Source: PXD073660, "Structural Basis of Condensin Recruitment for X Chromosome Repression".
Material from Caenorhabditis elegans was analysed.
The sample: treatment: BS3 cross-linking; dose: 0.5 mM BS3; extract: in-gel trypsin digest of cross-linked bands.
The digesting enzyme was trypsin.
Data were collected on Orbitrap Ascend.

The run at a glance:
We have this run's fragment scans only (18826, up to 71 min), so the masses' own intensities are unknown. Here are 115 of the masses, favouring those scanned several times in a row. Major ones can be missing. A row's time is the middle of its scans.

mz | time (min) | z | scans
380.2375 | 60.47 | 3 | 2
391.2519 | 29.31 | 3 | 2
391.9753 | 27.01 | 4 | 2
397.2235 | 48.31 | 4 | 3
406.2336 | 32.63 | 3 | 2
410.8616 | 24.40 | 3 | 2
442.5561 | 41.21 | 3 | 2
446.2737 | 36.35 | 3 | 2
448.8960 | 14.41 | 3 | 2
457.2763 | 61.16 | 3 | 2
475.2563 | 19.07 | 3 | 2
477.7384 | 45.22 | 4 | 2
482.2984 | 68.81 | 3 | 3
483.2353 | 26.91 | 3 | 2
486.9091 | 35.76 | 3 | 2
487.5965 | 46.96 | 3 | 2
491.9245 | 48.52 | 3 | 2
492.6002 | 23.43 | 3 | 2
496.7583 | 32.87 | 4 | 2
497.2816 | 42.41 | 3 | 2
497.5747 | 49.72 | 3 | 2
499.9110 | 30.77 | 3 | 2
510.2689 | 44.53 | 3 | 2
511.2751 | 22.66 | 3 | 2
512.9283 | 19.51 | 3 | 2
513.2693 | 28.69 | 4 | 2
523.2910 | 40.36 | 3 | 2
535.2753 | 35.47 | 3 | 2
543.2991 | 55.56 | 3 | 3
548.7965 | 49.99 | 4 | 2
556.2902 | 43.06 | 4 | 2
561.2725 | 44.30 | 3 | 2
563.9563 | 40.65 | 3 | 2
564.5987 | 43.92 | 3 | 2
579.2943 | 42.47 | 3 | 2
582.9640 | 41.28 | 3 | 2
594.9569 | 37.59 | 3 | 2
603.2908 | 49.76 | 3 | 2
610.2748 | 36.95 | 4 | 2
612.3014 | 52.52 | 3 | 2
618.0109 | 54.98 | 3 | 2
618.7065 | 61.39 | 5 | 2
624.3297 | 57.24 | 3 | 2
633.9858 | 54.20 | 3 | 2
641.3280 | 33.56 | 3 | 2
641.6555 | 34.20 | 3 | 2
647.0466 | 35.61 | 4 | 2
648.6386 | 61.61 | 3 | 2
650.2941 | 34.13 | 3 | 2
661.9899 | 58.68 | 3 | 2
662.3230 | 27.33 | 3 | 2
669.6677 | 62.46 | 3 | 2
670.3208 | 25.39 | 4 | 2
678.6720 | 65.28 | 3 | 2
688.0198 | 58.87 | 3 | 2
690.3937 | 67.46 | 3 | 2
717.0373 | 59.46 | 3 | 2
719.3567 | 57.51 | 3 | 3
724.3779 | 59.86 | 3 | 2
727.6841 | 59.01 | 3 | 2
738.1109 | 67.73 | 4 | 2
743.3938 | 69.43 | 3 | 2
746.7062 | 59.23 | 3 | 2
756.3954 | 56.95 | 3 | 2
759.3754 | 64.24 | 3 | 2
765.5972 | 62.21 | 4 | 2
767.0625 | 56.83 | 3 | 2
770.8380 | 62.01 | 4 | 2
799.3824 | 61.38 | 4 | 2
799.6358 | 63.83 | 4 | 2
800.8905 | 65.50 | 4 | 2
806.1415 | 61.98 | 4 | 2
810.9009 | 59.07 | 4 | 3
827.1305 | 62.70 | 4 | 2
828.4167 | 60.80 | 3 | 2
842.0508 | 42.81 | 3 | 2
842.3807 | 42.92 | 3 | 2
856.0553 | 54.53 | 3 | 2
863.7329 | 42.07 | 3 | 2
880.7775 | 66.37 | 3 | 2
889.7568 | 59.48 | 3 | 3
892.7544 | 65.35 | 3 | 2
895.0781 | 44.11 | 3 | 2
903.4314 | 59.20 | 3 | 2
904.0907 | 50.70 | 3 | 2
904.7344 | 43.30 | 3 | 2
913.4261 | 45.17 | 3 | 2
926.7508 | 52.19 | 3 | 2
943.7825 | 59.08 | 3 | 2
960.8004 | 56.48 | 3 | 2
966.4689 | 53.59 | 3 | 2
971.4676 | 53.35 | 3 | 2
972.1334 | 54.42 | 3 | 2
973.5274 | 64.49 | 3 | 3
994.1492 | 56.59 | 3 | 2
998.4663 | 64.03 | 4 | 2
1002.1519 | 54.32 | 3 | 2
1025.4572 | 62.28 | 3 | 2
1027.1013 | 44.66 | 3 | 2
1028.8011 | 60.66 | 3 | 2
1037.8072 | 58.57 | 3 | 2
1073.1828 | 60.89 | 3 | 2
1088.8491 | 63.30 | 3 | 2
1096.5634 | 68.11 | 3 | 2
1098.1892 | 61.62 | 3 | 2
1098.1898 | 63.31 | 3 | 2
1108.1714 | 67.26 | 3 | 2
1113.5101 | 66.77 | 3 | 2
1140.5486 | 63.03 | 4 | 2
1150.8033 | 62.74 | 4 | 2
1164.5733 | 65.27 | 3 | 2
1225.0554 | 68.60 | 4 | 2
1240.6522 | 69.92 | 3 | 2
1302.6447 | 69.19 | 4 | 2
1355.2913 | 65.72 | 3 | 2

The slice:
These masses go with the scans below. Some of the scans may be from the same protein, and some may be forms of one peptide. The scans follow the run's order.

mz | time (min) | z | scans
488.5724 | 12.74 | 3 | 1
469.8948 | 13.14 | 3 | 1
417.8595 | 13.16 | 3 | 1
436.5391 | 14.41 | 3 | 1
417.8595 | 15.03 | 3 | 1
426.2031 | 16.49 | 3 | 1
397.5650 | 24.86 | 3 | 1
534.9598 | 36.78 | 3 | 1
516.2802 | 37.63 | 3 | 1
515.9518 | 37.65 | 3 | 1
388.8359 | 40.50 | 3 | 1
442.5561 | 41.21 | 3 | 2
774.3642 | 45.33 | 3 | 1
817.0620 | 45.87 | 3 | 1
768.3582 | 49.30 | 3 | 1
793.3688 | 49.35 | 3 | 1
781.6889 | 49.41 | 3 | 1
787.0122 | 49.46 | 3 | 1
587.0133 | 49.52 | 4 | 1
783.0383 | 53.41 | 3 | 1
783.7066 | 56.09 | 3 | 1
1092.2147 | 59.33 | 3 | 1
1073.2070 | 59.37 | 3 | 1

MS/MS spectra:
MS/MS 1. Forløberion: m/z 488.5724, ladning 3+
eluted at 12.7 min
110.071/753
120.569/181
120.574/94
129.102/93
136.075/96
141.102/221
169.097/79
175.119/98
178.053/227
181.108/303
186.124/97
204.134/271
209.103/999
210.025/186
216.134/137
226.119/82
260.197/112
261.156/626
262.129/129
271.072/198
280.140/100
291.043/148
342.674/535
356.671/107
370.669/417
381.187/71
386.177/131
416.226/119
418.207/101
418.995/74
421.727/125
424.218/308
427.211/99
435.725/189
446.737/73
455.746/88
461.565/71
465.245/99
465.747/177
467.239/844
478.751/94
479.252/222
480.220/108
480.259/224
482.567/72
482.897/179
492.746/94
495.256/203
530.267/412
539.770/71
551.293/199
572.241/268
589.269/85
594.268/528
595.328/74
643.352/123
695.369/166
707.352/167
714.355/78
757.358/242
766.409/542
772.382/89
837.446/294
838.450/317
Proposed sequence: RNDADK[+57.0215]INAM[+15.9949]SR
Chance of being right: 90%
Interpreted peaks:
175.119: y1
480.220: y4
594.268: y5
707.352: y6
446.737: y7^2
539.770: y9^2
386.177: b3
572.241: b5
757.358: b6
435.725: b7^2
492.746: b8^2
416.226: y4-64
530.267: y5-64
643.352: y6-64
370.669: b6-17^2
427.211: b7-17^2
467.239: parent-64^3
482.567: parent-18^3
482.897: parent-17^3

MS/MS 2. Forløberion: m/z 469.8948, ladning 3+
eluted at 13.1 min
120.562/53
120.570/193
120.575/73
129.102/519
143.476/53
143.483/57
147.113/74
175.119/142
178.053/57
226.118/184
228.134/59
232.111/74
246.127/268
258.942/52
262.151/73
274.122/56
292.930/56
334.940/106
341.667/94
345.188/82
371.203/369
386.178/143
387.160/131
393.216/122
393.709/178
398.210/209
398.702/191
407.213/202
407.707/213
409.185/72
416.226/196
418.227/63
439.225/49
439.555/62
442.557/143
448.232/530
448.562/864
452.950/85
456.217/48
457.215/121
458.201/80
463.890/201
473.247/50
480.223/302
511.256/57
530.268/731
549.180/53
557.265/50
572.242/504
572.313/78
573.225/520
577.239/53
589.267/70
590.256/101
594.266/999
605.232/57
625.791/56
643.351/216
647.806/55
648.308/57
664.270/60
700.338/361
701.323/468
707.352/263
Relative to scan 1, this peptide measures about 56.03 Da lighter. Shared peaks include that scan's y1, y4, y5 and y6. Shifted by that mass, divided by the ion's charge: that scan's b6 to 701.323, b7^2 to 407.707.
Proposed sequence: RN[+0.9840]DADKINAM[+15.9949]SR
Chance of being right: 70%
Next best: RNDADKINAM[+15.9949]SR at M+1, 20%
Interpreted peaks under the best match:
175.119: y1
262.151: y2
409.185: y3
480.223: y4
594.266: y5
707.352: y6
418.227: y7^2
511.256: y9^2
387.160: b3
458.201: b4
573.225: b5
701.323: b6
407.707: b7^2
345.188: y3-64
416.226: y4-64
530.268: y5-64
577.239: y5-17
643.351: y6-64
398.702: b7-18^2
456.217: b8-17^2
448.562: parent-64^3
463.890: parent-18^3

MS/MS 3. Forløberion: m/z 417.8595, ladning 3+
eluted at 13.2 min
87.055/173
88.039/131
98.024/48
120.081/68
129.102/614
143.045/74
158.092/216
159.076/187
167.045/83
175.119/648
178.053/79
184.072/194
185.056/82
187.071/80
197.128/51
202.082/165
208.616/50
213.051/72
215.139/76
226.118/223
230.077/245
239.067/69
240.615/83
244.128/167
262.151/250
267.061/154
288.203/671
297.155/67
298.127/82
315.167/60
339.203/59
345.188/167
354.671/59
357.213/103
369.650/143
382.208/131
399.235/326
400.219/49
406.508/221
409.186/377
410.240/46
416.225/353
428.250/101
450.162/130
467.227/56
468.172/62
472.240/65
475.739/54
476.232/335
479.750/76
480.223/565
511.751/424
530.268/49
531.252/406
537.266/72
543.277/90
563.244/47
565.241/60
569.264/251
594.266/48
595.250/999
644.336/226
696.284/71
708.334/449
Proposed sequence: NDADKIN[+0.9840]AM[+15.9949]SR
Chance of being right: 99%
Interpreted peaks:
175.119: y1
262.151: y2
409.186: y3
480.223: y4
240.615: y4^2
595.250: y5
298.127: y5^2
708.334: y6
354.671: y6^2
476.232: y8^2
511.751: y9^2
569.264: y10^2
230.077: b2
158.092: y1-17
345.188: y3-64
416.225: y4-64
208.616: y4-64^2
531.252: y5-64
644.336: y6-64
467.227: y8-18^2
479.750: y9-64^2
537.266: y10-64^2
213.051: b2-17
87.055: a1
202.082: a2
159.076: int(DA-28)
187.071: int(DA)
244.128: int(DK)
315.167: int(ADK)
357.213: int(DKI)
428.250: int(ADKI)
472.240: int(DKIN[+0.9840])
88.039: imm(D)

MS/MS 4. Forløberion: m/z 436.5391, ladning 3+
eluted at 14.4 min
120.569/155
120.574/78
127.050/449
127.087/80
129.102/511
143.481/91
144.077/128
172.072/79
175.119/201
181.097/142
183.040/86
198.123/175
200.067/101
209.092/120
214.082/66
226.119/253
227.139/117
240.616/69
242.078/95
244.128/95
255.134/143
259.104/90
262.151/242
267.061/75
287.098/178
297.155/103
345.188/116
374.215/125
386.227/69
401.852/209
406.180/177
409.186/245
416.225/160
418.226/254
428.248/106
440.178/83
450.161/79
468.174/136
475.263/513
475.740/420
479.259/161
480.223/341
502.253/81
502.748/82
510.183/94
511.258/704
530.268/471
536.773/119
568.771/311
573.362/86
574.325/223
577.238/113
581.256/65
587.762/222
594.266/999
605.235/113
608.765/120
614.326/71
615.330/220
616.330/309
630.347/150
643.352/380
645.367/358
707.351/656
Compared with scan 3, this peptide measures about 56.04 Da heavier. The peaks in common include that scan's y1, y2, y3, y4 and y4^2.
Proposed sequence: [+57.0215]-NDADKINAM[+15.9949]SR
Chance of being right: 90%
Interpreted peaks:
175.119: y1
262.151: y2
409.186: y3
480.223: y4
240.616: y4^2
594.266: y5
707.351: y6
418.226: y7^2
475.740: y8^2
511.258: y9^2
568.771: y10^2
172.072: b1
287.098: b2
345.188: y3-64
416.225: y4-64
530.268: y5-64
577.238: y5-17
643.352: y6-64
386.227: y7-64^2
479.259: y9-64^2
502.253: y9-18^2
502.748: y9-17^2
536.773: y10-64^2
406.180: b7-17^2
144.077: a1
259.104: a2
244.128: int(DK)
428.248: int(ADKI)

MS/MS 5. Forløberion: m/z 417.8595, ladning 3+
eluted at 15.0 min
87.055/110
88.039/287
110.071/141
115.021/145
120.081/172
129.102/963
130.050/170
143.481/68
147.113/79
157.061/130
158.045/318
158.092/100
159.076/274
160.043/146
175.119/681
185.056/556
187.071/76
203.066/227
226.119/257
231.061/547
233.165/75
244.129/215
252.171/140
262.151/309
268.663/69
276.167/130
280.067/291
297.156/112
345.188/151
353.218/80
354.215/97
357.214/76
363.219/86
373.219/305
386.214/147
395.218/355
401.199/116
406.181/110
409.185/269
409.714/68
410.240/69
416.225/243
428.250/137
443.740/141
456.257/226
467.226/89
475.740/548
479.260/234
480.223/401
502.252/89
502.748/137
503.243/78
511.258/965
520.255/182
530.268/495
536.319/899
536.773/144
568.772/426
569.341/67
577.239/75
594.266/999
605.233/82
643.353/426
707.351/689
Same precursor as scan 3, but 2 min later. A modification may sit on another residue here, which would move the fragments between the two sites. Shared peaks include that scan's y1, y2, y3 and y4.
Proposed sequence: N[+0.9840]DADKINAM[+15.9949]SR
Chance of being right: 99%
Interpreted peaks:
175.119: y1
262.151: y2
409.185: y3
480.223: y4
594.266: y5
707.351: y6
475.740: y8^2
511.258: y9^2
568.772: y10^2
231.061: b2
158.092: y1-17
345.188: y3-64
416.225: y4-64
530.268: y5-64
577.239: y5-17
643.353: y6-64
409.714: y7-17^2
443.740: y8-64^2
467.226: y8-17^2
479.260: y9-64^2
502.252: y9-18^2
502.748: y9-17^2
536.773: y10-64^2
88.039: a1
203.066: a2
159.076: int(DA-28)
187.071: int(DA)
244.129: int(DK)
357.214: int(DKI)
428.250: int(ADKI)
87.055: imm(N)

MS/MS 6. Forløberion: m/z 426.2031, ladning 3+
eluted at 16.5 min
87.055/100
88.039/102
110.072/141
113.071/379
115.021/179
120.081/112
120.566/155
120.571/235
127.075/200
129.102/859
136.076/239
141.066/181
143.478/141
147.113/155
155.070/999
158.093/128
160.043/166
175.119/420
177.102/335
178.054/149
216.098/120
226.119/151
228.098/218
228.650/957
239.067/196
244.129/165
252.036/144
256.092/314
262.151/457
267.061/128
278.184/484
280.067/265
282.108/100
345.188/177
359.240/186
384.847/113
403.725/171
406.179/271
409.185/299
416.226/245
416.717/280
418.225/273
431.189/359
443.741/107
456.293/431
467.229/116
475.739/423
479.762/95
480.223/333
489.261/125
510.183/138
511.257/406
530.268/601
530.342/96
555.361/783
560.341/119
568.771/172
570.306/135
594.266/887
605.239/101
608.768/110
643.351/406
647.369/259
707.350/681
Compared with scan 4, the neutral mass is about 31.01 Da lighter. The peaks in common include scan 4's y3, y4, y5, y6, y7^2, y8^2, y9^2 and y10^2. Moved by the same mass: scan 4's b1 to 141.066, b2 to 256.092.
Proposed sequence: [+26.0157]-NDADKINAM[+15.9949]SR
Chance of being right: 90%
Interpreted peaks:
175.119: y1
262.151: y2
409.185: y3
480.223: y4
594.266: y5
707.350: y6
418.225: y7^2
475.739: y8^2
511.257: y9^2
568.771: y10^2
141.066: b1
256.092: b2
158.093: y1-17
345.188: y3-64
416.226: y4-64
530.268: y5-64
643.351: y6-64
443.741: y8-64^2
467.229: y8-17^2
239.067: b2-17
113.071: a1
228.098: a2
87.055: imm(N)
88.039: imm(D)

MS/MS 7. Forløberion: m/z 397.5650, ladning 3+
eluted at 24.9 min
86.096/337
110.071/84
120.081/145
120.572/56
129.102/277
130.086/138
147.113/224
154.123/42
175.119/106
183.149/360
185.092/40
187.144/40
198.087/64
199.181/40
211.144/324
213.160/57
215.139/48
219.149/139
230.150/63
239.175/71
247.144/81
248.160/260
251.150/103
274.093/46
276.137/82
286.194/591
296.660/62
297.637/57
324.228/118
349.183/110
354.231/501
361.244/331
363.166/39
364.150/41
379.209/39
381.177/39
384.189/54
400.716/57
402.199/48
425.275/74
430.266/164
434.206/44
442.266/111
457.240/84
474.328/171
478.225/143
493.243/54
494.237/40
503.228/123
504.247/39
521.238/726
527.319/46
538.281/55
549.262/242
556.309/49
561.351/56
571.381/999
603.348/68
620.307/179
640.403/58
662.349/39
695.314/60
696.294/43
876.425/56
Proposed sequence: M[+15.9949]KSSAVPIITK
Chance of being right: 99%
Interpreted peaks:
147.113: y1
248.160: y2
361.244: y3
474.328: y4
571.381: y5
286.194: y5^2
276.137: b2
363.166: b3
521.238: b5
620.307: b6
129.102: y1-18
130.086: y1-17
230.150: y2-18
457.240: b5-64
503.228: b5-18
556.309: b6-64
493.243: a5
183.149: int(PI-28)
187.144: int(IT-28)
211.144: int(PI)
215.139: int(IT)
324.228: int(PII)
425.275: int(PIIT)
86.096: imm(L/I)

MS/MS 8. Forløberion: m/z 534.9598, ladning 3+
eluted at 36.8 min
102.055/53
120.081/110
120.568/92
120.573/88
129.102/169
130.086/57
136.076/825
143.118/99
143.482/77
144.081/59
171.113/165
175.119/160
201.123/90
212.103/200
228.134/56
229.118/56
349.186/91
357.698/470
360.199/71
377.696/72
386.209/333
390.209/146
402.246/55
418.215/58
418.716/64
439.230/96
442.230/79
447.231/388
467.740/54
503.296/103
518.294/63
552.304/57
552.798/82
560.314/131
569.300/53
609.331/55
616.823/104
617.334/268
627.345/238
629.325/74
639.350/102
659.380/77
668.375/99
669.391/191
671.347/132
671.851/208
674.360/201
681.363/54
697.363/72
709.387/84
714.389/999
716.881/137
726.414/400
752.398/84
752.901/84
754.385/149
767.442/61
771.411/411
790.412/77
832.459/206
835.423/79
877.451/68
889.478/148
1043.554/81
Proposed sequence: VK[+57.0215]NLDVYPNISQR
Chance of being right: 50%
Next best: VKNLD[+57.0215]VYPNISQR, 20%
Localization is not certain.
Interpreted peaks under the best match:
175.119: y1
390.209: y3
503.296: y4
617.334: y5
714.389: y6
357.698: y6^2
877.451: y7
439.230: y7^2
752.398: y12^2
627.345: b5
726.414: b6
889.478: b7
697.363: y6-17
349.186: y6-17^2
609.331: b5-18
709.387: b6-17
201.123: int(IS)
212.103: int(PN)
228.134: int(NL)
229.118: int(LD)
442.230: int(NLDV)
136.076: imm(Y)
752.901: y12^2 M+1

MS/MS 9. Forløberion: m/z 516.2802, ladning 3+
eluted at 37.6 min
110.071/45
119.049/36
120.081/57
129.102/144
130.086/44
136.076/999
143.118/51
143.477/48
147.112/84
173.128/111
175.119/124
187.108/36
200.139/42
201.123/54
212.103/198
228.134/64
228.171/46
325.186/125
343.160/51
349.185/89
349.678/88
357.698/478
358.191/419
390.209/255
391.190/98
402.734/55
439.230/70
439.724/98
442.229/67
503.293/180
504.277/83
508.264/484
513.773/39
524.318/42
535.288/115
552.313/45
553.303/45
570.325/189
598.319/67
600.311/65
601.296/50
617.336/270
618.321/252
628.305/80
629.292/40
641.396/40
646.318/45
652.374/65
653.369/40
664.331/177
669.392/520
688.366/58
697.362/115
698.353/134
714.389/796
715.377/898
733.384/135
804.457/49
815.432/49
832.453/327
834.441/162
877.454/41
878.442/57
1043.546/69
Proposed sequence: VKNLDVYPN[+0.9840]ISQR
Chance of being right: 60%
Next best: VKNLDVYPNISQR at M+1, 20%; VKNLDVYPNISQ[+0.9840]R, 15%
Interpreted peaks under the best match:
175.119: y1
390.209: y3
503.293: y4
618.321: y5
715.377: y6
358.191: y6^2
878.442: y7
439.724: y7^2
228.171: b2
570.325: b5
669.392: b6
832.453: b7
600.311: y5-18
601.296: y5-17
697.362: y6-18
698.353: y6-17
349.185: y6-18^2
349.678: y6-17^2
325.186: b3-17
552.313: b5-18
553.303: b5-17
652.374: b6-17
815.432: b7-17
513.773: b9-18^2
641.396: a6
804.457: a7
173.128: int(IS-28)
200.139: int(NL-28)
201.123: int(IS)
228.134: int(NL)
343.160: int(NLD)
442.229: int(NLDV)
136.076: imm(Y)

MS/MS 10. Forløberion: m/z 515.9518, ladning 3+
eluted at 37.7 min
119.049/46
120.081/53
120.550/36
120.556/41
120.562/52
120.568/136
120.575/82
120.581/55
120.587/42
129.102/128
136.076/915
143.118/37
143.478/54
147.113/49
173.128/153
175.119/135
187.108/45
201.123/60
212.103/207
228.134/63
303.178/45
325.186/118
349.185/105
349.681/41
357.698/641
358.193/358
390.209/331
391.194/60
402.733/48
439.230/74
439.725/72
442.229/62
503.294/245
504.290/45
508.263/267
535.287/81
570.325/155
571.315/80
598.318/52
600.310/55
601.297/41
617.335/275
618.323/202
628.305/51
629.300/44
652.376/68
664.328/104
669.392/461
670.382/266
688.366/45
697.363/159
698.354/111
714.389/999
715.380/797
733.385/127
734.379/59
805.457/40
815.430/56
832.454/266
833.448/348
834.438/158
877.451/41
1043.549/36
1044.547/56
Proposed sequence: VKNLDVYPNISQR
Chance of being right: 98%
Interpreted peaks:
175.119: y1
303.178: y2
390.209: y3
503.294: y4
617.335: y5
714.389: y6
357.698: y6^2
877.451: y7
439.230: y7^2
570.325: b5
669.392: b6
832.454: b7
1043.549: b9
600.310: y5-17
697.363: y6-17
349.185: y6-17^2
715.380: y12-17^2
325.186: b3-17
815.430: b7-17
173.128: int(IS-28)
201.123: int(IS)
212.103: int(PN)
228.134: int(NL)
442.229: int(NLDV)
136.076: imm(Y)

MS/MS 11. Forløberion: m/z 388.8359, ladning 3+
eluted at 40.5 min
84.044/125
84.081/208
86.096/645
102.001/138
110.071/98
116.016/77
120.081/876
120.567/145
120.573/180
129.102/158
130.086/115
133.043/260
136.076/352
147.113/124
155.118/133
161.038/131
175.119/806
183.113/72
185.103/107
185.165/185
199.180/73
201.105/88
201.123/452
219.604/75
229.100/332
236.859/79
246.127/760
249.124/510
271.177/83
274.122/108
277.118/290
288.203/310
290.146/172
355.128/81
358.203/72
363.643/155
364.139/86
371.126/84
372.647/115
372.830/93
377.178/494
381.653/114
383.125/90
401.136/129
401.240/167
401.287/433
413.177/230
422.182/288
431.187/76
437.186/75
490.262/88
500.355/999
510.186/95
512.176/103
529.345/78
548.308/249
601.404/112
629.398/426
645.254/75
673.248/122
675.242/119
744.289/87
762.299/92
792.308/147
Proposed sequence: C[+57.0215]LVDYISDR and an aluminium ion in place of three protons (+23.958 Da), position not fixed by the fragments
Chance of being right: 90%
Interpreted peaks:
175.119: y1
290.146: y2
377.178: y3
490.262: y4
792.308: y6
274.122: b2
512.176: b4
675.242: b5
437.186: y7-18^2
133.043: a1
246.127: a2
86.096: imm(L/I)
136.076: imm(Y)

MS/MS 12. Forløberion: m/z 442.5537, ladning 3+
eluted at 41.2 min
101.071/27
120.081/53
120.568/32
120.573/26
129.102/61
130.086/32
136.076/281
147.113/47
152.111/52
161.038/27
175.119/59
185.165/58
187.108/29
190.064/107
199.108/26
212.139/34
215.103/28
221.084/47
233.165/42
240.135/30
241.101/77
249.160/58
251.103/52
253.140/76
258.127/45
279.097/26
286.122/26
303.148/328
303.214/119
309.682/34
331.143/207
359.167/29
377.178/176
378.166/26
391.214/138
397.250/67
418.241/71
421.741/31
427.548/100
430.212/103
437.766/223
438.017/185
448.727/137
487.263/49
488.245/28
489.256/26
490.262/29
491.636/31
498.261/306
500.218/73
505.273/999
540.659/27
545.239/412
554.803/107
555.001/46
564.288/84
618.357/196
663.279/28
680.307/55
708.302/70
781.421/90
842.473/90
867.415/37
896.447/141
Proposed sequence: [+57.0215]-C[+57.0215]LVDYISDRK
Chance of being right: 75%
Interpreted peaks:
147.113: y1
303.214: y2
152.111: y2^2
418.241: y3
505.273: y4
253.140: y4^2
618.357: y5
309.682: y5^2
781.421: y6
391.214: y6^2
896.447: y7
448.727: y7^2
498.261: y8^2
554.803: y9^2
331.143: b2
430.212: b3
545.239: b4
708.302: b5
129.102: y1-18
130.086: y1-17
487.263: y4-18
488.245: y4-17
489.256: y8-18^2
190.064: a1
303.148: a2
680.307: a5
187.108: int(VD-28)
215.103: int(VD)
251.103: int(DY-28)
279.097: int(DY)
359.167: int(SDR)
378.166: int(VDY)
136.076: imm(Y)

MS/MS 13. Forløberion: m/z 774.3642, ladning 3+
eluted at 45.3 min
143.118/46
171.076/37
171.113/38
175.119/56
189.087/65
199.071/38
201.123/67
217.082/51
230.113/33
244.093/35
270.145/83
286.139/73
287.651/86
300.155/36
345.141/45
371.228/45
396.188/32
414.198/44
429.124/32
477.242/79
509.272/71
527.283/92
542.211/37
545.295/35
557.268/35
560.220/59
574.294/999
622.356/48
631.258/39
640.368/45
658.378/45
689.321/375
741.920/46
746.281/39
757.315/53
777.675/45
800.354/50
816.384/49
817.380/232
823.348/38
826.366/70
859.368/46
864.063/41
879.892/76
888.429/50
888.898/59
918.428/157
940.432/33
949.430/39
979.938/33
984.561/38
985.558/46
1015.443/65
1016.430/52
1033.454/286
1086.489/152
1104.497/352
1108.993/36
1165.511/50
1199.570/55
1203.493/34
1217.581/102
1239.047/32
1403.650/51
Proposed sequence: STVGSILDDSELADTQDPSTNR
Chance of being right: 99%
Interpreted peaks:
175.119: y1
477.242: y4
574.294: y5
287.651: y5^2
689.321: y6
817.380: y7
918.428: y8
1033.454: y9
888.898: y16^2
189.087: b2
545.295: b6
658.378: b7
888.429: b9
1104.497: b11
1217.581: b12
1403.650: b14
557.268: y5-17
800.354: y7-17
1015.443: y9-18
1016.430: y9-17
823.348: y15-18^2
879.892: y16-18^2
171.076: b2-18
270.145: b3-18
414.198: b5-18
527.283: b6-18
640.368: b7-18
1086.489: b11-18
1199.570: b12-18
199.071: int(SE-18)
201.123: int(TV)
217.082: int(SE)
230.113: int(TQ)
244.093: int(QD)
286.139: int(PST)
300.155: int(LAD)
345.141: int(DTQ)
371.228: int(GSIL)

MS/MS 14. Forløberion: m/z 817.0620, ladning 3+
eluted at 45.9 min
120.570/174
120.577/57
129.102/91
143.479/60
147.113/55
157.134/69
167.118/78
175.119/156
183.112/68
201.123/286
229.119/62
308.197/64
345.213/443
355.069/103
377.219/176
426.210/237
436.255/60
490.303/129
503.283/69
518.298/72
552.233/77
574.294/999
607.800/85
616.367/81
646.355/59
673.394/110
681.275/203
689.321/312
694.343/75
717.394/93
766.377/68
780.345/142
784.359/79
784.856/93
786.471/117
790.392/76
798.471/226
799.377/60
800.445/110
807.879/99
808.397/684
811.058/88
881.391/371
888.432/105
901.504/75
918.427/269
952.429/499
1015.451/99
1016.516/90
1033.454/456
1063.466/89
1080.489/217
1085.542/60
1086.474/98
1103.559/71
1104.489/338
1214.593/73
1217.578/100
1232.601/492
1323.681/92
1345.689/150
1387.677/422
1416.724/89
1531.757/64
Relative to scan 13, this peptide measures about 128.09 Da heavier. Recurring here: that scan's y1, y5, y6, y8 and y9. Moved by the same mass: scan 13's b6 to 673.394 (b7 here), b7 to 786.471 (b8 here), b11 to 1232.601 (b12 here), b12 to 1345.689 (b13 here), b14 to 1531.757 (b15 here).
Proposed sequence: KSTVGSILDDSELADTQDPSTNR
Chance of being right: 99%
Interpreted peaks:
175.119: y1
574.294: y5
689.321: y6
918.427: y8
1033.454: y9
1104.489: y10
1217.578: y11
673.394: b7
786.471: b8
901.504: b9
1103.559: b11
1232.601: b12
1345.689: b13
1416.724: b14
1531.757: b15
766.377: b15^2
799.377: y7-18
1015.451: y9-18
1086.474: y10-18
1085.542: b11-18
1214.593: b12-18
607.800: b12-18^2
811.058: parent-18^3
183.112: int(TV-18)
201.123: int(TV)
229.119: int(LD)

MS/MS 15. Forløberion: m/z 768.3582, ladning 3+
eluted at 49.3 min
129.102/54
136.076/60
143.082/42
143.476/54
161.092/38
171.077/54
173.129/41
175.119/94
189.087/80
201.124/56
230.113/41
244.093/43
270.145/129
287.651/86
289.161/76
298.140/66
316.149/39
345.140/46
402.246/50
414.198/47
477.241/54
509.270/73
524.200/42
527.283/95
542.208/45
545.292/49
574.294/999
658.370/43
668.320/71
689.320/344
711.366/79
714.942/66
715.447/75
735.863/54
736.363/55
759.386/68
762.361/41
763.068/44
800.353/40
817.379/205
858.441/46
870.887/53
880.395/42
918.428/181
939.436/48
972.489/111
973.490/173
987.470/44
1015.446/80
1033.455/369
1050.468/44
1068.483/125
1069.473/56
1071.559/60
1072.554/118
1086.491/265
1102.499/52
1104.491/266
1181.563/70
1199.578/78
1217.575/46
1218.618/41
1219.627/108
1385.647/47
Proposed sequence: none found

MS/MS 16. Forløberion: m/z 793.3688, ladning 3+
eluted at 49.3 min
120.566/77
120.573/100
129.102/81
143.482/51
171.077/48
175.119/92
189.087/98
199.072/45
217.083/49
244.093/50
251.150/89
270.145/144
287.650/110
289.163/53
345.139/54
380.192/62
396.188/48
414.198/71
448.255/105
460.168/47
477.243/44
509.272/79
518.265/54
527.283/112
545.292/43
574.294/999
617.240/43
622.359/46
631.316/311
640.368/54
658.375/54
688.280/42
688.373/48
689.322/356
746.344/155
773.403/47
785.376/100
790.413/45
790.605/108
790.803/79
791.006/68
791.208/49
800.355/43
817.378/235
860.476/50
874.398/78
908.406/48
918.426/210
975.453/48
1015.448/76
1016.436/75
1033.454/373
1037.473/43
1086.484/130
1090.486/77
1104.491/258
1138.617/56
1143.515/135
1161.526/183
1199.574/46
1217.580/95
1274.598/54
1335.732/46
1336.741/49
Proposed sequence: STVGSILDDSE[+57.0215]LADTQDPSTNR
Chance of being right: 45%
Next best: STVGSILDD[+57.0215]SELADTQDPSTNR, 25%
Localization is not certain.
Interpreted peaks under the best match:
175.119: y1
289.163: y2
477.243: y4
574.294: y5
287.650: y5^2
689.322: y6
817.378: y7
918.426: y8
1033.454: y9
1104.491: y10
1217.580: y11
189.087: b2
545.292: b6
658.375: b7
773.403: b8
975.453: b10
1161.526: b11
800.355: y7-17
1015.448: y9-18
1016.436: y9-17
1086.484: y10-18
1199.574: y11-18
908.406: y16-18^2
171.077: b2-18
270.145: b3-18
414.198: b5-18
527.283: b6-18
640.368: b7-18
1143.515: b11-18
199.072: int(DT-18)
217.083: int(DT)
244.093: int(QD)
345.139: int(DTQ)
460.168: int(DTQD)

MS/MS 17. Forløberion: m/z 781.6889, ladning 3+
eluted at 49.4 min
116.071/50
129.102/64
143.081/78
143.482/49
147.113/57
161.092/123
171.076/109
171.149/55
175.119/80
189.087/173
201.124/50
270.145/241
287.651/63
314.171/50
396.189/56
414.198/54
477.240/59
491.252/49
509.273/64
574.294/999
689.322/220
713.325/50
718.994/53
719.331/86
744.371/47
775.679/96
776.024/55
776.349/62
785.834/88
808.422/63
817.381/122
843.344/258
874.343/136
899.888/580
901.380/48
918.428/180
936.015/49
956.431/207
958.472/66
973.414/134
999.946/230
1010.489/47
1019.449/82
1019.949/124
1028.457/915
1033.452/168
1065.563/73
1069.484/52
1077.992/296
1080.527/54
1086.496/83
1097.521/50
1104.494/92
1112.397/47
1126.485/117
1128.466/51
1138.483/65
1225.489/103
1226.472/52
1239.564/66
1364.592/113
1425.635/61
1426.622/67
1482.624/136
Against scan 13, this peptide measures about 21.97 Da heavier. The peaks in common include scan 13's y1, y4, y5, y5^2, y6, y7, y8 and y9. Moved by the same mass, divided by the ion's charge: scan 13's b11 to 1126.485, b12 to 1239.564, b14 to 1425.635, y16^2 to 899.888.
Proposed sequence: STVGSILDDSELADTQDPSTNR, carrying a sodium ion in place of a proton (+21.982 Da) at an undetermined site
Chance of being right: 90%
Interpreted peaks:
175.119: y1
477.240: y4
574.294: y5
287.651: y5^2
689.322: y6
817.381: y7
918.428: y8
1033.452: y9
1104.494: y10
785.834: y14^2
843.344: y15^2
899.888: y16^2
956.431: y17^2
999.946: y18^2
1028.457: y19^2
1077.992: y20^2
718.994: y20^3
189.087: b2
1126.485: b11
1239.564: b12
1425.635: b14
1019.449: y19-18^2
1019.949: y19-17^2
1069.484: y20-17^2
171.076: b2-18
270.145: b3-18
414.198: b5-18
161.092: a2
775.679: parent-18^3
201.124: int(TV)
314.171: int(ELA)
719.331: y20^3 M+1

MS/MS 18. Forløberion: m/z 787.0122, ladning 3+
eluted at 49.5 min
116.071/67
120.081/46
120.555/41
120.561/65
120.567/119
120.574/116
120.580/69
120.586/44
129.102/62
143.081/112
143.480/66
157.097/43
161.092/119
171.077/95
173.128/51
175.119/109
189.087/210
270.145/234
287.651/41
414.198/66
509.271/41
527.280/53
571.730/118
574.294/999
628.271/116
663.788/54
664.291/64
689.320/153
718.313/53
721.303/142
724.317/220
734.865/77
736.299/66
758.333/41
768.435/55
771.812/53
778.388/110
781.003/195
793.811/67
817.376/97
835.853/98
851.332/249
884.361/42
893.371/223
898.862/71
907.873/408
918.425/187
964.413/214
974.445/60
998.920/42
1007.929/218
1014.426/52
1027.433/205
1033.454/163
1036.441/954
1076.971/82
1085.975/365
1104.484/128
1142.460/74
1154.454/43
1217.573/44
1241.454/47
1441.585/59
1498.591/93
Proposed sequence: not identified

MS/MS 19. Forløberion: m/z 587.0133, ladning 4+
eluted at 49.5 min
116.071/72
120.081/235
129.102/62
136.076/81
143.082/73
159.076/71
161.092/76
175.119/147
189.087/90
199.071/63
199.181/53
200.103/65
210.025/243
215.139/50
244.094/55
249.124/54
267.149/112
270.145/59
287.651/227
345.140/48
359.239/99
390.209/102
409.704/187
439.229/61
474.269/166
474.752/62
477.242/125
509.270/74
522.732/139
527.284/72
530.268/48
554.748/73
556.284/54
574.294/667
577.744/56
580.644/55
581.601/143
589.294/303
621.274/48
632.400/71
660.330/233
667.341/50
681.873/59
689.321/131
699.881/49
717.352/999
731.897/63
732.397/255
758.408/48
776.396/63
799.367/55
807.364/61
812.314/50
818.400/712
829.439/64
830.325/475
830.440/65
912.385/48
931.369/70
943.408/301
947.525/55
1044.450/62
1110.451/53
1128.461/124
Proposed sequence: STVGSILDDSELADTQDPSTNR with an aluminium ion in place of three protons (+23.958 Da); the site is not settled
Chance of being right: 40%
Interpreted peaks:
175.119: y1
390.209: y3
477.242: y4
574.294: y5
287.651: y5^2
689.321: y6
189.087: b2
912.385: b9
1128.461: b11
556.284: y5-18
799.367: y7-18
270.145: b3-18
527.284: b6-18
1110.451: b11-18
161.092: a2
345.140: int(DTQ)

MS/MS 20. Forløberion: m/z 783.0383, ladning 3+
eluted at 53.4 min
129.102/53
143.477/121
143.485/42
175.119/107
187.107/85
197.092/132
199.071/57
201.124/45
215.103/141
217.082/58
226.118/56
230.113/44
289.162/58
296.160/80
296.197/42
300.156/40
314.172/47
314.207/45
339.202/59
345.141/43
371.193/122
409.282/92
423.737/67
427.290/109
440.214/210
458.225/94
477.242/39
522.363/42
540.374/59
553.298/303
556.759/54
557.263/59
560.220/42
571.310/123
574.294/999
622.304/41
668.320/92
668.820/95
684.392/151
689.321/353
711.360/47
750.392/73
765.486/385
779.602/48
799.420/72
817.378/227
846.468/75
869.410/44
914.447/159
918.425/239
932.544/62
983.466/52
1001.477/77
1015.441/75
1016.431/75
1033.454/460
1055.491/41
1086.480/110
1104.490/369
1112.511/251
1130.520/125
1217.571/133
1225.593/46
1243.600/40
Compared with scan 13, this peptide measures about 26.02 Da heavier. Recurring here: that scan's y1, y4, y5, y6, y7, y8 and y9. Shifted by that mass: that scan's b2 to 215.103, b6 to 571.310, b7 to 684.392, b9 to 914.447, b11 to 1130.520.
Proposed sequence: [+26.0157]-STVGSILDDSELADTQDPSTNR
Chance of being right: 80%
Interpreted peaks:
175.119: y1
289.162: y2
477.242: y4
574.294: y5
689.321: y6
817.378: y7
918.425: y8
1033.454: y9
1104.490: y10
1217.571: y11
215.103: b2
314.172: b3
371.193: b4
458.225: b5
571.310: b6
684.392: b7
799.420: b8
914.447: b9
1001.477: b10
1130.520: b11
1243.600: b12
557.263: y5-17
1015.441: y9-18
1016.431: y9-17
1086.480: y10-18
197.092: b2-18
296.160: b3-18
440.214: b5-18
553.298: b6-18
983.466: b10-18
1112.511: b11-18
1225.593: b12-18
187.107: a2
199.071: int(SE-18)
201.124: int(TV)
217.082: int(SE)
230.113: int(TQ)
296.197: int(SIL-18)
300.156: int(LAD)
314.207: int(SIL)
345.141: int(DTQ)

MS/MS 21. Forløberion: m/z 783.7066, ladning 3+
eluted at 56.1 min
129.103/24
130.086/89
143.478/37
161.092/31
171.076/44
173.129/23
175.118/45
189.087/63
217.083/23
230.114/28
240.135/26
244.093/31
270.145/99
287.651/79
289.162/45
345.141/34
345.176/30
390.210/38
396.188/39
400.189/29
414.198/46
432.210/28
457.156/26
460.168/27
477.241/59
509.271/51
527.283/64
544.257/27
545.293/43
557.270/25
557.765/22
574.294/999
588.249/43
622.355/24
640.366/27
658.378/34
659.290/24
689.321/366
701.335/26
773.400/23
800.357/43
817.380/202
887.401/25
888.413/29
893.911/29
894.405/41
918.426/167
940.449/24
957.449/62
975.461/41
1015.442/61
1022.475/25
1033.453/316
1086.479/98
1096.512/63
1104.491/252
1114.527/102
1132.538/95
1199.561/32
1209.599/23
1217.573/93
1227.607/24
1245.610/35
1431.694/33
Compared with scan 13, this peptide measures about 28.03 Da heavier. The peaks in common include that scan's y1, y4, y5, y5^2, y6, y7, y8 and y9. Moved by the same mass: that scan's b11 to 1132.538, b12 to 1245.610, b14 to 1431.694.
Proposed sequence: [+28.0313]-STVGSILDDSELADTQDPSTNR
Chance of being right: 90%
Interpreted peaks:
175.118: y1
289.162: y2
390.210: y3
477.241: y4
574.294: y5
287.651: y5^2
689.321: y6
817.380: y7
918.426: y8
1033.453: y9
1104.491: y10
1217.573: y11
1132.538: b11
1245.610: b12
1431.694: b14
557.270: y5-17
800.357: y7-17
400.189: y7-18^2
1015.442: y9-18
1086.479: y10-18
1199.561: y11-18
1114.527: b11-18
1227.607: b12-18
161.092: int(ST-28)
171.076: int(ST-18)
189.087: int(ST)
217.083: int(SE)
230.114: int(TQ)
244.093: int(QD)
345.141: int(DTQ)
345.176: int(TVGS)
460.168: int(DTQD)

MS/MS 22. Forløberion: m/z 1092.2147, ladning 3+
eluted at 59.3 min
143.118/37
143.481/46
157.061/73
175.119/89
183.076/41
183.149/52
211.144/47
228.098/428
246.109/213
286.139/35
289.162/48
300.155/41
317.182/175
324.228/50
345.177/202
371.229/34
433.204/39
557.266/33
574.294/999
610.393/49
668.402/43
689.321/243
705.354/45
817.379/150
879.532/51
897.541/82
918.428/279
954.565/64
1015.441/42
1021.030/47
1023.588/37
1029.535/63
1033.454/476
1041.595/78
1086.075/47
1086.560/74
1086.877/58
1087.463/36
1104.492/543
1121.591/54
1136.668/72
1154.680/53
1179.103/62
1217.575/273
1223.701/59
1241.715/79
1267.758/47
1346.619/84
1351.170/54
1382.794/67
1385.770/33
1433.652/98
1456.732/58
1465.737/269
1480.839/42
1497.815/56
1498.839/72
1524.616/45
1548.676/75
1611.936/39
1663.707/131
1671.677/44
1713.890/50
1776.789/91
Against scan 14, this peptide measures about 825.46 Da heavier. Shared peaks include scan 14's y1, y5, y6, y8, y9, y10 and y11. Shifted by that mass, divided by the ion's charge: that scan's b7 to 1498.839 (b15 here), b8 to 1611.936 (b16 here), b15^2 to 1179.103 (b23^2 here).
Proposed sequence: SSAVPIITK[+57.0215]STVGSILDDSELADTQDPSTNR
Chance of being right: 65%
Interpreted peaks:
175.119: y1
289.162: y2
574.294: y5
689.321: y6
817.379: y7
918.428: y8
1033.454: y9
1104.492: y10
1217.575: y11
1346.619: y12
1433.652: y13
1548.676: y14
1663.707: y15
1776.789: y16
1465.737: y27^2
246.109: b3
345.177: b4
668.402: b7
954.565: b9
1041.595: b10
1241.715: b12
1385.770: b14
1498.839: b15
1611.936: b16
1029.535: b20^2
1086.075: b21^2
1121.591: b22^2
1179.103: b23^2
1351.170: b26^2
557.266: y5-17
1015.441: y9-18
1087.463: y10-17
1456.732: y27-18^2
157.061: b2-18
228.098: b3-18
1023.588: b10-18
1223.701: b12-18
1480.839: b15-18
1021.030: b20-17^2
317.182: a4
183.149: int(PI-28)
211.144: int(PI)
286.139: int(PST)
300.155: int(LAD)
324.228: int(PII)
371.229: int(GSIL)
610.393: int(PIITK[+57.0215])

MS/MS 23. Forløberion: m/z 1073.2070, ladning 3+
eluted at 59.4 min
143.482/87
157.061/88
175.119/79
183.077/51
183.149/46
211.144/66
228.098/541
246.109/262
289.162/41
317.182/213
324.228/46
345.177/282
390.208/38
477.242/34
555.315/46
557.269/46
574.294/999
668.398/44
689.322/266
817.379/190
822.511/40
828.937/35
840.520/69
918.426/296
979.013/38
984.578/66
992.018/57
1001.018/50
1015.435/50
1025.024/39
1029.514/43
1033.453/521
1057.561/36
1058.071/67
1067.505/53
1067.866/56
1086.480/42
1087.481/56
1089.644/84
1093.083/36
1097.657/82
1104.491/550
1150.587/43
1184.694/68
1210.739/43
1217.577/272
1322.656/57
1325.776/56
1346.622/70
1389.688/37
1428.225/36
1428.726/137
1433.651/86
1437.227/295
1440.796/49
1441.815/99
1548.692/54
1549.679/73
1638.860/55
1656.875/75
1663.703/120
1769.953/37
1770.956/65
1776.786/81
Relative to scan 14, the neutral mass is about 768.43 Da heavier. The peaks in common include scan 14's y1, y5, y6, y8, y9, y10 and y11. Moved by the same mass, divided by the ion's charge: scan 14's b7 to 1441.815 (b15 here), b15^2 to 1150.587 (b23^2 here).
Proposed sequence: SSAVPIITKSTVGSILDDSELADTQDPSTNR
Chance of being right: 99%
Interpreted peaks:
175.119: y1
289.162: y2
390.208: y3
477.242: y4
574.294: y5
689.322: y6
817.379: y7
918.426: y8
1033.453: y9
1104.491: y10
1217.577: y11
1346.622: y12
1433.651: y13
1663.703: y15
1776.786: y16
1437.227: y27^2
246.109: b3
345.177: b4
555.315: b6
668.398: b7
984.578: b10
1184.694: b12
1441.815: b15
1001.018: b20^2
1057.561: b21^2
1093.083: b22^2
1150.587: b23^2
1322.656: b26^2
557.269: y5-17
1015.435: y9-18
1086.480: y10-18
1428.225: y27-18^2
157.061: b2-18
228.098: b3-18
992.018: b20-18^2
317.182: a4
183.149: int(PI-28)
211.144: int(PI)
324.228: int(PII)
1058.071: b21^2 M+1
1087.481: y10-18 M+1

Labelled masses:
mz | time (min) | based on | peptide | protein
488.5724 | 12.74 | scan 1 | RNDADK[+57.0215]INAM[+15.9949]SR | capg-1
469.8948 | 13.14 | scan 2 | RN[+0.9840]DADKINAM[+15.9949]SR (modification uncertain) | capg-1
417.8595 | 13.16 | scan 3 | NDADKIN[+0.9840]AM[+15.9949]SR | capg-1
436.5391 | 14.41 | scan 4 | [+57.0215]-NDADKINAM[+15.9949]SR | capg-1
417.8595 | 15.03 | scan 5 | N[+0.9840]DADKINAM[+15.9949]SR | capg-1
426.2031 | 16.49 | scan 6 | [+26.0157]-NDADKINAM[+15.9949]SR | capg-1
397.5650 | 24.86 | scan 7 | M[+15.9949]KSSAVPIITK | capg-1
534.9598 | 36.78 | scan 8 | VK[+57.0215]NLDVYPNISQR (only a guess) | capg-1, if the peptide is right
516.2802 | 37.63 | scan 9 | VKNLDVYPN[+0.9840]ISQR (modification uncertain) | capg-1
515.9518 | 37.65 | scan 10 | VKNLDVYPNISQR | capg-1
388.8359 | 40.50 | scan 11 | C[+57.0215]LVDYISDR + an aluminium ion in place of three protons (+23.958 Da) (site open) | capg-1
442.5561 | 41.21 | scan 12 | [+57.0215]-C[+57.0215]LVDYISDRK (uncertain) | capg-1, if the peptide is right
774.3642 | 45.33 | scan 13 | STVGSILDDSELADTQDPSTNR | capg-1
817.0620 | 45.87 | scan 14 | KSTVGSILDDSELADTQDPSTNR | capg-1
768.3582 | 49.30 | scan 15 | not assigned | -
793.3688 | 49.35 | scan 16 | STVGSILDDSE[+57.0215]LADTQDPSTNR (only a guess) | capg-1, if the peptide is right
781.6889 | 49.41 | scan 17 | STVGSILDDSELADTQDPSTNR plus a sodium ion in place of a proton (+21.982 Da), site not determined | capg-1
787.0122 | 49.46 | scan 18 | not assigned | -
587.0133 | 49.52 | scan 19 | STVGSILDDSELADTQDPSTNR plus an aluminium ion in place of three protons (+23.958 Da), site not determined (only a guess) | capg-1, if the peptide is right
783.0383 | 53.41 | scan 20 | [+26.0157]-STVGSILDDSELADTQDPSTNR (uncertain) | capg-1, if the peptide is right
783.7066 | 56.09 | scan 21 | [+28.0313]-STVGSILDDSELADTQDPSTNR | capg-1
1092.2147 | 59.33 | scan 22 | SSAVPIITK[+57.0215]STVGSILDDSELADTQDPSTNR (uncertain) | capg-1, if the peptide is right
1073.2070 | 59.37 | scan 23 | SSAVPIITKSTVGSILDDSELADTQDPSTNR | capg-1

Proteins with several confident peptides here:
- Scans 1, 2, 3, 4, 5, 6, 7, 9, 10, 11, 13, 14, 17, 21 and 23: 8 peptides of Condensin complex subunit capg-1 (capg-1, G5EFJ4). These scans cover residues 468-500, 508-516, 518-529 and 548-560 of its 1153 residues. Scans 8, 12, 16, 19, 20 and 22 may belong here too.